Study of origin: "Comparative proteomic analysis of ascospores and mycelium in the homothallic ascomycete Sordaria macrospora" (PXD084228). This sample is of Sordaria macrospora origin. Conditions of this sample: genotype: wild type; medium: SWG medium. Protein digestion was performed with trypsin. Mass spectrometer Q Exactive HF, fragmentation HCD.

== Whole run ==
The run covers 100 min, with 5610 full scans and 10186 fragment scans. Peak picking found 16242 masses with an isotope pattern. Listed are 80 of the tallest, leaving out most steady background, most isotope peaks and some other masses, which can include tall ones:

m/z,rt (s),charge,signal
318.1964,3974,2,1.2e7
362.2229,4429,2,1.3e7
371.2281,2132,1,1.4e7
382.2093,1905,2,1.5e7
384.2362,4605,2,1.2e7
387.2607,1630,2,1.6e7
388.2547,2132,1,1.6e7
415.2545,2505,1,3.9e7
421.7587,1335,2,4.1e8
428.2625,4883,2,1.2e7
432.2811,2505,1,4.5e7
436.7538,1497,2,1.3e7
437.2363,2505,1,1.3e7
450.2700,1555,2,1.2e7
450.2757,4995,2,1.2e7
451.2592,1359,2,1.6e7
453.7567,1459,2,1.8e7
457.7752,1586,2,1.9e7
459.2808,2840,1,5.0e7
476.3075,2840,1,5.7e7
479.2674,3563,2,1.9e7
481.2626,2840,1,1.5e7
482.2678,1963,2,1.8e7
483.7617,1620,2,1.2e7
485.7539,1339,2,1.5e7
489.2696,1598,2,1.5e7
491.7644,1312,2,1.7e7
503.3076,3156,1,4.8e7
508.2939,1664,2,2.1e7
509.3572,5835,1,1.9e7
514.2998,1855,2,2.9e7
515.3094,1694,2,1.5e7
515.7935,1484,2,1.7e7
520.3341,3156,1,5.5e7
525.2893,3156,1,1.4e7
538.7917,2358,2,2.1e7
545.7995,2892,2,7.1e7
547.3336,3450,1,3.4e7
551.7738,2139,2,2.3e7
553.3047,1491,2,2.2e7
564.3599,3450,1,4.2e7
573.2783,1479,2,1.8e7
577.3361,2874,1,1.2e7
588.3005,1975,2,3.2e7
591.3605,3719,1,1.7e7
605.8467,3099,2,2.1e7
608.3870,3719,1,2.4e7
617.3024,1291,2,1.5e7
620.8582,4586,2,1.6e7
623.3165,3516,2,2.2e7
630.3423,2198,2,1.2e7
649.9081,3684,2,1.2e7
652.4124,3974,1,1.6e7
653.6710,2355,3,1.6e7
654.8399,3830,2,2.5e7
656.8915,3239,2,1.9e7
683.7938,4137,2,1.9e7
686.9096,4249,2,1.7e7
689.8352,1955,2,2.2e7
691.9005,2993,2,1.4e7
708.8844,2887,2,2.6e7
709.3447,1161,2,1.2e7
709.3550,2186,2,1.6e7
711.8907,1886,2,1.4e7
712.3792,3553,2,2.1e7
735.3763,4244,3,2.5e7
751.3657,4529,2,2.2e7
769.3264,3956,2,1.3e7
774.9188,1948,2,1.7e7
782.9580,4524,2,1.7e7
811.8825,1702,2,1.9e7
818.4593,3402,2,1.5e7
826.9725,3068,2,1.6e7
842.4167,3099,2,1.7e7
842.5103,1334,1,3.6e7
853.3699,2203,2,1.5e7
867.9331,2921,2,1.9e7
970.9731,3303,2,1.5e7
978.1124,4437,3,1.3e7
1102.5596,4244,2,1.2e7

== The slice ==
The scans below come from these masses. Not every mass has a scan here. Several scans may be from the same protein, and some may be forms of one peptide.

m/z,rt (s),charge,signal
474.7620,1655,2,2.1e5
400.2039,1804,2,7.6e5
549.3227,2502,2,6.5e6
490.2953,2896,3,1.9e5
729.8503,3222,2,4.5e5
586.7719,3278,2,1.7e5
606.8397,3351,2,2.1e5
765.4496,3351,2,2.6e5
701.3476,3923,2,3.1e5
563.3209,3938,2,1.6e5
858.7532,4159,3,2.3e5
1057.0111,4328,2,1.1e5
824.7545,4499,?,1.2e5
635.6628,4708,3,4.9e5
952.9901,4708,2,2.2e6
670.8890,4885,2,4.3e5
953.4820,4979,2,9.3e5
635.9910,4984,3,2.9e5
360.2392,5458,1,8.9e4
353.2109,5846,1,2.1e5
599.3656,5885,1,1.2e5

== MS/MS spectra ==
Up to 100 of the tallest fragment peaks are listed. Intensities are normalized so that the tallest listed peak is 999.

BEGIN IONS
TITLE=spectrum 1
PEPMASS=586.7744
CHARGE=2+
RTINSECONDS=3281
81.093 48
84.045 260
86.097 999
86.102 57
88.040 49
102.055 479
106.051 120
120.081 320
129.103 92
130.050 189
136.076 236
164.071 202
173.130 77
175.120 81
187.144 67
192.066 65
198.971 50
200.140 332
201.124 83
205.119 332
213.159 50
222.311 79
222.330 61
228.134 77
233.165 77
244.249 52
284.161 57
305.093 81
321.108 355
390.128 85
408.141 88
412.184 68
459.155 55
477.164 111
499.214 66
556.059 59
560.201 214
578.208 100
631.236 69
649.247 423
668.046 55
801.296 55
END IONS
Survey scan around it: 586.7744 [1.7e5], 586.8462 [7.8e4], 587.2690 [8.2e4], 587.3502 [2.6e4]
Sequences that fit:
- [+27.9949]-YESSTASTIVS (highly likely)
Marked peaks:
106.051 y1
205.119 y2
192.066 b1
321.108 b2
408.141 b3
88.040 y1-H2O
390.128 b3-H2O
477.164 b4-H2O
578.208 b5-H2O
649.247 b6-H2O
164.071 a1
213.159 internal IV
84.045 Imm-E-H2O
86.097 Imm-L/I
102.055 Imm-E
136.076 Imm-Y

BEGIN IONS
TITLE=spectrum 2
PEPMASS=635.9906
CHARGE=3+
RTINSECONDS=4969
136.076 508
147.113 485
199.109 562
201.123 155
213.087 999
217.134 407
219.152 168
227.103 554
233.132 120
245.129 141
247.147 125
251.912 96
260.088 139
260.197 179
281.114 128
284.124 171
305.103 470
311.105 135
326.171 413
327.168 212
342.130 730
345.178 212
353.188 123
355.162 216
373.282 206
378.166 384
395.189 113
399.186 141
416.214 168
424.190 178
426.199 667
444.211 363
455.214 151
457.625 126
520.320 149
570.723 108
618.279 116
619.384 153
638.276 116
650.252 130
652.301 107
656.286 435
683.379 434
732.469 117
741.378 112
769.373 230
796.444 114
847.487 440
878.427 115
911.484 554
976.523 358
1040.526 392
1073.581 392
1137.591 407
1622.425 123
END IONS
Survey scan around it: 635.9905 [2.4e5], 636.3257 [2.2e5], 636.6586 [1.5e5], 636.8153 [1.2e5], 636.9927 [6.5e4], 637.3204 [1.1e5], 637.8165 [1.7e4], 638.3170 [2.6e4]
Sequences that fit:
- SN[+0.9840]GLAPDLPEDLYM[+15.9949]LIK (almost certain)
Marked peaks:
147.113 y1
260.197 y2
373.282 y3
520.320 y4
683.379 y5
911.484 y7
1040.526 y8
1137.591 y9
260.088 b3
444.211 b5
656.286 b7
769.373 b8
619.384 y5-CH4SO
732.469 y6-CH4SO
1073.581 y9-CH4SO
355.162 b4-H2O
426.199 b5-H2O
638.276 b7-H2O
416.214 a5
741.378 a8
284.124 internal APD
326.171 internal PDL
342.130 internal PED
424.190 internal LYM[+15.9949]
455.214 internal DLPE
618.279 internal PEDLY
136.076 Imm-Y

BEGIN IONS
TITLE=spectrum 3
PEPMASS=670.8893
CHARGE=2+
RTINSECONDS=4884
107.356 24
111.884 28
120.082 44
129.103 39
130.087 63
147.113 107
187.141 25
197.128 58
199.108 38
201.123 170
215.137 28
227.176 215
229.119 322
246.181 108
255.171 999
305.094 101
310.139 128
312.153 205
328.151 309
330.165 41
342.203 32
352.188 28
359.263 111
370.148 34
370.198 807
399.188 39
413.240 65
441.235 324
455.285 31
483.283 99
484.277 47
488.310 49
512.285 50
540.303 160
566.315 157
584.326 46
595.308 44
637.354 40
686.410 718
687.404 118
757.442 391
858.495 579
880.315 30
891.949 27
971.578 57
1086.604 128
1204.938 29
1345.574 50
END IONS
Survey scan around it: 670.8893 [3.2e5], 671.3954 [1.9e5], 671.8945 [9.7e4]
Sequences that fit:
- [+27.9949]-LIDLTAPTEIVK (highly likely)
Marked peaks:
147.113 y1
246.181 y2
359.263 y3
488.310 y4
686.410 y6
757.442 y7
858.495 y8
971.578 y9
1086.604 y10
255.171 b2
370.198 b3
483.283 b4
584.326 b5
129.103 y1-H2O
130.087 y1-NH3
352.188 b3-H2O
566.315 b5-H2O
637.354 b6-H2O
227.176 a2
342.203 a3
455.285 a4
197.128 internal LT-H2O
199.108 internal PT
201.123 internal ID-CO
215.137 internal LT
229.119 internal ID
310.139 internal PTE-H2O
312.153 internal DLT-H2O
328.151 internal PTE
330.165 internal DLT
399.188 internal APTE
441.235 internal PTEI
540.303 internal PTEIV

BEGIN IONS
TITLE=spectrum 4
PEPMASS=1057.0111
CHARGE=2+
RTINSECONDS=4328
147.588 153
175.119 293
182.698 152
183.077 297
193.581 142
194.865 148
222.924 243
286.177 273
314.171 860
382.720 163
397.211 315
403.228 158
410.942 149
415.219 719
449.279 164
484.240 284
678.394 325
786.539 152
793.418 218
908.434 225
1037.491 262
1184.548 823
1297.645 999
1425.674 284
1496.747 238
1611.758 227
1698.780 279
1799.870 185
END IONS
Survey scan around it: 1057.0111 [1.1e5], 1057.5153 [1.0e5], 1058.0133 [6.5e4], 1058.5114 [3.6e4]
Sequences that fit:
- [+42.0106]-SALTSDAQLFEDDFKVER (almost certain)
Marked peaks:
175.119 y1
403.228 y3
678.394 y5
793.418 y6
908.434 y7
1037.491 y8
1184.548 y9
1297.645 y10
1425.674 y11
1496.747 y12
1611.758 y13
1698.780 y14
1799.870 y15
314.171 b3
415.219 b4
183.077 b2-H2O
397.211 b4-H2O
484.240 b5-H2O
286.177 a3

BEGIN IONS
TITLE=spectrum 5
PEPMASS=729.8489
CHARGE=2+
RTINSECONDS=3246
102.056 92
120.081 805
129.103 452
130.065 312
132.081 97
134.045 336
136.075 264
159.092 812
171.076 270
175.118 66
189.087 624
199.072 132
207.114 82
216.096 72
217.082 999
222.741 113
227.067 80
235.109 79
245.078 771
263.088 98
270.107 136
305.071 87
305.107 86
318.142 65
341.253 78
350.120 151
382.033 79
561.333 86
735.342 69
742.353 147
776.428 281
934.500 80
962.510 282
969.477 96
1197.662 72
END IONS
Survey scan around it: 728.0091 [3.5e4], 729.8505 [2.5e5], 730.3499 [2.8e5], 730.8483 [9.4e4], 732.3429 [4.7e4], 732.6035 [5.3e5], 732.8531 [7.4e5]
Sequences that fit:
- KVLGYNTWFSED (almost certain)
Marked peaks:
134.045 y1
263.088 y2
350.120 y3
341.253 b3
776.428 b7
962.510 b8
245.078 y2-H2O
189.087 internal SE-CO
199.072 internal SE-H2O
207.114 internal FS-CO
216.096 internal NT
217.082 internal SE
235.109 internal FS
102.056 Imm-E
120.081 Imm-F
136.075 Imm-Y
159.092 Imm-W

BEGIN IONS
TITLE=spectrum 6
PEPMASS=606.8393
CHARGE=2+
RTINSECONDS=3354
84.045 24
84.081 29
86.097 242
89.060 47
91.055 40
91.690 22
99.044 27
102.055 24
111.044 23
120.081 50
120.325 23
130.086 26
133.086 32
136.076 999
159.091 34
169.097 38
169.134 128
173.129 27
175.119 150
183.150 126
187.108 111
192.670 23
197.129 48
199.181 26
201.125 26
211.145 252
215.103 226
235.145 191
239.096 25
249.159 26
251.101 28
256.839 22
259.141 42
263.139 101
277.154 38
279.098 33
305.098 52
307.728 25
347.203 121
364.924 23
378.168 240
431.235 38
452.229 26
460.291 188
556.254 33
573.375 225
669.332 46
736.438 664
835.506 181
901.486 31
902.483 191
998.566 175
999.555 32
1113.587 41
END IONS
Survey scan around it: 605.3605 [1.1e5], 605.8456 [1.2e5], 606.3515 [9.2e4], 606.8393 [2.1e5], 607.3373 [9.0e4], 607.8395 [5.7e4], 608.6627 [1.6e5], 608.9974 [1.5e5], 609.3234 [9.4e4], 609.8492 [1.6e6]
Sequences that fit:
- VDYVYLLATR (almost certain)
Marked peaks:
175.119 y1
347.203 y3
460.291 y4
573.375 y5
736.438 y6
835.506 y7
998.566 y8
1113.587 y9
215.103 b2
378.168 b3
259.141 y2-NH3
187.108 a2
235.145 internal YV-CO
249.159 internal YL-CO
251.101 internal DY-CO
263.139 internal YV
277.154 internal YL
279.098 internal DY
86.097 Imm-L/I
136.076 Imm-Y

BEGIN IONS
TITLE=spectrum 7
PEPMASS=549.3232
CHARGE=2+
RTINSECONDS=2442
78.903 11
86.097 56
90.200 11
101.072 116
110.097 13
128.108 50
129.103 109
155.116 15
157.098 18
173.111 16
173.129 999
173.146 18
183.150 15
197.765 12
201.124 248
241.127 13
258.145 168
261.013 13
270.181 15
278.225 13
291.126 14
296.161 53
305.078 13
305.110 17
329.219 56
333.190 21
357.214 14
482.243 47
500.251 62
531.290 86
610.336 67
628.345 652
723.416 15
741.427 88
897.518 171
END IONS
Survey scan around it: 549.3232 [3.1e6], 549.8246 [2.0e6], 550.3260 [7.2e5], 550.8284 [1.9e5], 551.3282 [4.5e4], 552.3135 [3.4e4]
Sequences that fit:
- TVGVLPPTWK (almost certain)
Marked peaks:
333.190 y2
531.290 y4
628.345 y5
741.427 y6
897.518 y8
201.124 b2
258.145 b3
357.214 b4
129.103 y1-H2O
610.336 y5-H2O
723.416 y6-H2O
173.129 a2
329.219 a4
157.098 internal VG
270.181 internal GVL
296.161 internal PPT
86.097 Imm-L/I

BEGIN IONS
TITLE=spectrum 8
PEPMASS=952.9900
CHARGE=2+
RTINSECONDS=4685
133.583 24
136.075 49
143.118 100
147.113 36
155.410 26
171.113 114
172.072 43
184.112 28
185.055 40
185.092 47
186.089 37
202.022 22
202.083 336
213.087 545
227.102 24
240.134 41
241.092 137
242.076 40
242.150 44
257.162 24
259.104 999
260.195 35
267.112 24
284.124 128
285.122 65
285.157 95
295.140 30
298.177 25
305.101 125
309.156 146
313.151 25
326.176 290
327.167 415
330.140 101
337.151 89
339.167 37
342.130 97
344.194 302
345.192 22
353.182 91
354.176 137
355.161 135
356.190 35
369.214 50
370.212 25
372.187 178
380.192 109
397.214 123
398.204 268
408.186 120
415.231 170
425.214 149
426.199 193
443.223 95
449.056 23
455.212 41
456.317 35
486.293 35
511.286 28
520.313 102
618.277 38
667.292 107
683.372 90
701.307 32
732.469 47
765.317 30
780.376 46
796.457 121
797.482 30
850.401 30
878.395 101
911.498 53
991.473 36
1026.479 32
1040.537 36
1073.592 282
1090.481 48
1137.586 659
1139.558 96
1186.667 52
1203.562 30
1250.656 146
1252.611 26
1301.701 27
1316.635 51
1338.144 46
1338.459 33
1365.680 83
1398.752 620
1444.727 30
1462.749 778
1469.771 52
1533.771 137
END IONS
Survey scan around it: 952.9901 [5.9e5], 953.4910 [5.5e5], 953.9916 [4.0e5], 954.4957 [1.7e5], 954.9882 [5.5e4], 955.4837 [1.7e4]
Relative to scan 2, the neutral mass is about 0.98 Da lighter. Recurring here: that scan's y1, y2, y4, y5, y7, y8 and y9. Moved by the same mass: that scan's b3 to 259.104, b5 to 443.223.
Sequences that fit:
- SNGLAPDLPEDLYM[+15.9949]LIK (almost certain)
Marked peaks:
147.113 y1
260.195 y2
520.313 y4
683.372 y5
796.457 y6
911.498 y7
1040.537 y8
1137.586 y9
1250.656 y10
1365.680 y11
1462.749 y12
1533.771 y13
202.083 b2
259.104 b3
372.187 b4
443.223 b5
456.317 y4-CH4SO
1073.592 y9-CH4SO
1186.667 y10-CH4SO
1301.701 y11-CH4SO
1398.752 y12-CH4SO
1444.727 y12-H2O
185.055 b2-NH3
241.092 b3-H2O
242.076 b3-NH3
354.176 b4-H2O
355.161 b4-NH3
425.214 b5-H2O
426.199 b5-NH3
344.194 a4
415.231 a5
143.118 internal GL-CO
171.113 internal GL
172.072 internal NG
185.092 internal PD-CO
213.087 internal PD
227.102 internal PE
242.150 internal GLA
284.124 internal APD
285.157 internal NGL
342.130 internal PED
356.190 internal NGLA
455.212 internal DLPE
618.277 internal PEDLY
667.292 internal PDLPED
136.075 Imm-Y

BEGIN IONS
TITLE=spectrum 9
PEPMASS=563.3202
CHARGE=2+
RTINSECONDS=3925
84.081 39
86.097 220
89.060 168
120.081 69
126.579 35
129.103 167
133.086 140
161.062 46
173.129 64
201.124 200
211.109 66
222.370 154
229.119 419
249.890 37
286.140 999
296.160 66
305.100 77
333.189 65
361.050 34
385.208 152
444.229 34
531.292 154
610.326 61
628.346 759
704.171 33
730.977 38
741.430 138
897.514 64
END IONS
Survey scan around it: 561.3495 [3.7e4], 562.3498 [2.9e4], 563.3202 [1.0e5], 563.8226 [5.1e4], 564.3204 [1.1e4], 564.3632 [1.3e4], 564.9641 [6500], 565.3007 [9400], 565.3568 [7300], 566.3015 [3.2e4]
Compared with scan 7, the neutral mass is about 27.99 Da heavier. Recurring here: scan 7's y2, y4, y5, y6 and y8. Moved by the same mass: scan 7's b2 to 229.119, b3 to 286.140, b4 to 385.208.
Sequences that fit:
- [+27.9949]-TVGVLPPTWK (highly likely)
Marked peaks:
333.189 y2
531.292 y4
628.346 y5
741.430 y6
897.514 y8
229.119 b2
286.140 b3
385.208 b4
129.103 y1-H2O
211.109 b2-H2O
201.124 a2
296.160 internal PPT
84.081 Imm-K-NH3
86.097 Imm-L/I

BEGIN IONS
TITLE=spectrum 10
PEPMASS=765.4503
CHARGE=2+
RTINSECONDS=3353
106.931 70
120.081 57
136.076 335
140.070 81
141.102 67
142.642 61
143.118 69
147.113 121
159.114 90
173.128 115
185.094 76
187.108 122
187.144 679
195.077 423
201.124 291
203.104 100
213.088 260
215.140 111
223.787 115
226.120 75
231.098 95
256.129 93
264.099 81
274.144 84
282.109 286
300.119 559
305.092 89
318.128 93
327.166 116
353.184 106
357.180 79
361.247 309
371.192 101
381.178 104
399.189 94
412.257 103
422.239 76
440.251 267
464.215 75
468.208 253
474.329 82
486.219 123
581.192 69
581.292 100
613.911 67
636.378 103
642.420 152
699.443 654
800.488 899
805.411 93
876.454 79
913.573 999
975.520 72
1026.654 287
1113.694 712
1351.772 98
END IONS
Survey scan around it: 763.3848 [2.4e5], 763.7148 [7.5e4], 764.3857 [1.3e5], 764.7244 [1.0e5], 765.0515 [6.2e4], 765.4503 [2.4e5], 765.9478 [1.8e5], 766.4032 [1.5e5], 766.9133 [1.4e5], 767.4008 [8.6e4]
Sequences that fit:
- ETSVSIITGPAITLK (highly likely)
Marked peaks:
147.113 y1
361.247 y3
474.329 y4
642.420 y6
699.443 y7
800.488 y8
913.573 y9
1026.654 y10
1113.694 y11
231.098 b2
318.128 b3
213.088 b2-H2O
300.119 b3-H2O
399.189 b4-H2O
486.219 b5-H2O
203.104 a2
159.114 internal SV-CO
173.128 internal SI-CO
187.108 internal SV
187.144 internal IT-CO
201.124 internal SI
215.140 internal IT
226.120 internal GPA
256.129 internal TGP
327.166 internal TGPA

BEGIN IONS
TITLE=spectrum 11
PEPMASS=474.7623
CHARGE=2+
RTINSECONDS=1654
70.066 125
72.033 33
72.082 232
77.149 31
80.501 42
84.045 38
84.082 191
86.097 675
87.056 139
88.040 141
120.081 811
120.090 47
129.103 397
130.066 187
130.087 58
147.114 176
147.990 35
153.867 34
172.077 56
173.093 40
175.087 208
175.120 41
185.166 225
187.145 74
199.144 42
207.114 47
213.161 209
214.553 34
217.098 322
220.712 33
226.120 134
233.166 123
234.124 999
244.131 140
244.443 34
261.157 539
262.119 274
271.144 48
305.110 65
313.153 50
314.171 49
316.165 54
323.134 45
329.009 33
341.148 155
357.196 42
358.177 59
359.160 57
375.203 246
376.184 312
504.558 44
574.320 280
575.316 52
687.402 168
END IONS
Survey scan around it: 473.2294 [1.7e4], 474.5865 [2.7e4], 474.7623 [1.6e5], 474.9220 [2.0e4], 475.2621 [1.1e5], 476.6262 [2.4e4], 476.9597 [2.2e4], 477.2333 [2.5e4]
Sequences that fit:
- NFLVVDNK (almost certain)
Marked peaks:
147.114 y1
261.157 y2
376.184 y3
574.320 y5
687.402 y6
262.119 b2
375.203 b3
129.103 y1-H2O
130.087 y1-NH3
244.131 y2-NH3
359.160 y3-NH3
357.196 b3-H2O
358.177 b3-NH3
87.056 a1
234.124 a2
185.166 internal LV-CO
199.144 internal VV
213.161 internal LV
314.171 internal VVD
72.082 Imm-V
84.082 Imm-K-NH3
86.097 Imm-L/I
88.040 Imm-D
120.081 Imm-F

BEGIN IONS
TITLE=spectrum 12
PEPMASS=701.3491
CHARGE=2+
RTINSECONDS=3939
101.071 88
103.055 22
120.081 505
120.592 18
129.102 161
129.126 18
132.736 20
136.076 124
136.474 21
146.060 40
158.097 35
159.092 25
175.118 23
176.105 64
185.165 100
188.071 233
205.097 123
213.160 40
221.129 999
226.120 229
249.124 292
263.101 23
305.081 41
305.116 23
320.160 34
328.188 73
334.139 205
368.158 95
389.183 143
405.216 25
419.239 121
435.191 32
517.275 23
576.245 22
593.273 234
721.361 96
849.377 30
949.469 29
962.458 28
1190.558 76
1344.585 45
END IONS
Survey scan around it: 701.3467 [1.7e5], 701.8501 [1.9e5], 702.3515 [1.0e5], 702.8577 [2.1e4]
Sequences that fit:
- TFADFVKPQYW (almost certain)
Marked peaks:
205.097 y1
368.158 y2
593.273 y4
721.361 y5
249.124 b2
320.160 b3
435.191 b4
405.216 b7^2
576.245 y4-NH3
221.129 a2
226.120 internal PQ
263.101 internal DF
334.139 internal FAD
389.183 internal PQY
517.275 internal KPQY
101.071 Imm-Q
120.081 Imm-F
136.076 Imm-Y
159.092 Imm-W

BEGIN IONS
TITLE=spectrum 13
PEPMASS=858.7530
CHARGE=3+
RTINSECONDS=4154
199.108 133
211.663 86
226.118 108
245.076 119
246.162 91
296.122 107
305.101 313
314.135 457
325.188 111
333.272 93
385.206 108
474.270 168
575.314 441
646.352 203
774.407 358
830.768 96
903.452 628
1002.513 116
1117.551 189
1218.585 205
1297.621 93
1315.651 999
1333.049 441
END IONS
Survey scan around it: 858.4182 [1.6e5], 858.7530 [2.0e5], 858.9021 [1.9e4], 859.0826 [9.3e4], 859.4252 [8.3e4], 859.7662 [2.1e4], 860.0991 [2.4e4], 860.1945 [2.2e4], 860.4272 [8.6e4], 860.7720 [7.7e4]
Sequences that fit:
- EDLFGPGAVDGTVPTDVEQATGLER with an M+1 precursor (highly likely)
Marked peaks:
474.270 y4
575.314 y5
646.352 y6
774.407 y7
903.452 y8
1002.513 y9
1117.551 y10
1218.585 y11
1315.651 y12
245.076 b2
1297.621 y12-H2O
199.108 internal PT
226.118 internal PGA
296.122 internal PTD-H2O
314.135 internal PTD
325.188 internal PGAV

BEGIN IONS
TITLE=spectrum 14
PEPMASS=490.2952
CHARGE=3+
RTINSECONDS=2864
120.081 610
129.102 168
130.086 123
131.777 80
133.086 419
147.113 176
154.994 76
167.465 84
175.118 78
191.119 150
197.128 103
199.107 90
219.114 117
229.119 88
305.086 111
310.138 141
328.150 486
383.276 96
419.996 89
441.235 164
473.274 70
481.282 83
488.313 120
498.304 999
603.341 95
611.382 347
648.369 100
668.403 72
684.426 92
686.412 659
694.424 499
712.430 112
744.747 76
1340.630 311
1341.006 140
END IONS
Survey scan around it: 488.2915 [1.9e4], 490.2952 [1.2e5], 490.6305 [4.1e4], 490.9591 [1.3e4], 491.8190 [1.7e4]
Compared with scan 3, this peptide measures about 128.10 Da heavier. Recurring here: scan 3's y1, y4 and y6. Moved by the same mass: that scan's b2 to 383.276 (b3 here), b3 to 498.304 (b4 here), b4 to 611.382 (b5 here), b5 to 712.430 (b6 here).
Sequences that fit:
- RLIDLTAPTEIVK (almost certain)
Marked peaks:
147.113 y1
488.313 y4
686.412 y6
383.276 b3
498.304 b4
611.382 b5
712.430 b6
129.102 y1-H2O
130.086 y1-NH3
668.403 y6-H2O
648.369 y12-NH3^2
481.282 b4-NH3
694.424 b6-H2O
603.341 b11-H2O^2
199.107 internal PT
229.119 internal ID
310.138 internal PTE-H2O
328.150 internal PTE
441.235 internal PTEI

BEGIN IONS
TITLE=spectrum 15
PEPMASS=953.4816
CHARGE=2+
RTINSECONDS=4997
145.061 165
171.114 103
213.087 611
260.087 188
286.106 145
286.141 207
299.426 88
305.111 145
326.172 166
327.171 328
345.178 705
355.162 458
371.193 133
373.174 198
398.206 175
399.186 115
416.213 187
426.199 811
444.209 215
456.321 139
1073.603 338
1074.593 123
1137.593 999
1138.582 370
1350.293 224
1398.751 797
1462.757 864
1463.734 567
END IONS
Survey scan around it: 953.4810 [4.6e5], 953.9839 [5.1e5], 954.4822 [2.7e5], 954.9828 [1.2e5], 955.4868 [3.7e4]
Same neutral mass as scan 2, at another charge and at about the same time. Recurring here: scan 2's b3, b5 and y9.
Sequences that fit:
- SN[+0.9840]GLAPDLPEDLYM[+15.9949]LIK (highly likely)
Marked peaks:
1137.593 y9
1462.757 y12
260.087 b3
373.174 b4
444.209 b5
456.321 y4-CH4SO
1398.751 y12-CH4SO
355.162 b4-H2O
426.199 b5-H2O
345.178 a4
416.213 a5
286.141 internal N[+0.9840]GL
326.172 internal PDL

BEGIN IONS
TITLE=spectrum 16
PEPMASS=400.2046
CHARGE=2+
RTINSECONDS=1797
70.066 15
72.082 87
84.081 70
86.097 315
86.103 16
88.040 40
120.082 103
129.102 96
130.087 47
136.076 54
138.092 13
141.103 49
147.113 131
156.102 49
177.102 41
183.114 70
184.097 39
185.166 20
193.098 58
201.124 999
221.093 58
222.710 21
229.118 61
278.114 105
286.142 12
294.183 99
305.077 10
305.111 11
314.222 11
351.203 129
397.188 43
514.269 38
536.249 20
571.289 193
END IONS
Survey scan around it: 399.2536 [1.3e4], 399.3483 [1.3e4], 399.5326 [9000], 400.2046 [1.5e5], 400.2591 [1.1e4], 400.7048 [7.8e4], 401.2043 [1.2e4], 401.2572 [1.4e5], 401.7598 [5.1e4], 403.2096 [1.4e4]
Sequences that fit:
- DLGYGFK (almost certain)
Marked peaks:
147.113 y1
294.183 y2
351.203 y3
514.269 y4
571.289 y5
229.118 b2
286.142 b3
129.102 y1-H2O
130.087 y1-NH3
88.040 a1
201.124 a2
193.098 internal GY-CO
221.093 internal GY
278.114 internal GYG
84.081 Imm-K-NH3
86.097 Imm-L/I
120.082 Imm-F
136.076 Imm-Y

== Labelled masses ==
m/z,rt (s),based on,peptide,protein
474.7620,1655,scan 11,NFLVVDNK,V-type proton ATPase subunit F (A0A8S9A406)
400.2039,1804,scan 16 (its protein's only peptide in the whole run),DLGYGFK,Uncharacterized protein (A0A8S9A7P5) (rests on one peptide)
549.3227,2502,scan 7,TVGVLPPTWK,Small ribosomal subunit protein uS15 N-terminal domain-containing protein (A0A8S8ZUF8)
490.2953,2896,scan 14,RLIDLTAPTEIVK,Small ribosomal subunit protein uS10 domain-containing protein (A0A8S8ZYX1)
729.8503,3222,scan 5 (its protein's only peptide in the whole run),KVLGYNTWFSED,Uncharacterized protein (A0A8S9A032) (rests on one peptide)
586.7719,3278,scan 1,[+27.9949]-YESSTASTIVS,Small ribosomal subunit protein uS15 N-terminal domain-containing protein (A0A8S8ZUF8)
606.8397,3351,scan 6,VDYVYLLATR,"DNA-directed RNA polymerases I, II, and III subunit RPABC3 (A0A8S9A3M8)"
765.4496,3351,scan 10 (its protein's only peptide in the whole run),ETSVSIITGPAITLK,CoA-binding domain-containing protein (A0A8S9A8U0) (rests on one peptide)
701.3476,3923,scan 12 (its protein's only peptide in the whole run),TFADFVKPQYW,"Cytochrome c oxidase subunit 4, mitochondrial (A0A8S8ZVD3) (rests on one peptide)"
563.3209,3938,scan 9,[+27.9949]-TVGVLPPTWK,Small ribosomal subunit protein uS15 N-terminal domain-containing protein (A0A8S8ZUF8)
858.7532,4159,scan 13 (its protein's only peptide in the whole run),EDLFGPGAVDGTVPTDVEQATGLER with an M+1 precursor,"Cytochrome c oxidase subunit 4, mitochondrial (A0A8S8ZVD3) (rests on one peptide)"
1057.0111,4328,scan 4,[+42.0106]-SALTSDAQLFEDDFKVER,"DNA-directed RNA polymerases I, II, and III subunit RPABC3 (A0A8S9A3M8)"
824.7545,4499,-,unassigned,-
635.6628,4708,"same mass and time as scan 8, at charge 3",SNGLAPDLPEDLYM[+15.9949]LIK,Small ribosomal subunit protein uS15 N-terminal domain-containing protein (A0A8S8ZUF8)
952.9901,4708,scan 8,SNGLAPDLPEDLYM[+15.9949]LIK,Small ribosomal subunit protein uS15 N-terminal domain-containing protein (A0A8S8ZUF8)
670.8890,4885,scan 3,[+27.9949]-LIDLTAPTEIVK,Small ribosomal subunit protein uS10 domain-containing protein (A0A8S8ZYX1)
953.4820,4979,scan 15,SN[+0.9840]GLAPDLPEDLYM[+15.9949]LIK,Small ribosomal subunit protein uS15 N-terminal domain-containing protein (A0A8S8ZUF8)
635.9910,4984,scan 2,SN[+0.9840]GLAPDLPEDLYM[+15.9949]LIK,Small ribosomal subunit protein uS15 N-terminal domain-containing protein (A0A8S8ZUF8)
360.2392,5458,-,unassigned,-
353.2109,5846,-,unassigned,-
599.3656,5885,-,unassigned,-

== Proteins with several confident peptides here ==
- Scans 1, 2, 7, 8, 9 and 15: 3 peptides of Small ribosomal subunit protein uS15 N-terminal domain-containing protein (SMACR_00420, A0A8S8ZUF8). These scans cover residues 77-93 and 131-151 of its 151 residues.
- Scans 3 and 14: 2 peptides of Small ribosomal subunit protein uS10 domain-containing protein (SMACR_05897, A0A8S8ZYX1). These scans cover residues 189-201 of its 219 residues.
- Scans 4 and 6: 2 peptides of DNA-directed RNA polymerases I, II, and III subunit RPABC3 (SMACR_03803, A0A8S9A3M8). These scans cover residues 2-19 and 141-150 of its 152 residues.
- Scans 12 and 13: 2 peptides of Cytochrome c oxidase subunit 4, mitochondrial (SMACR_02046, A0A8S8ZVD3). These scans cover residues 51-75 and 176-186 of its 186 residues.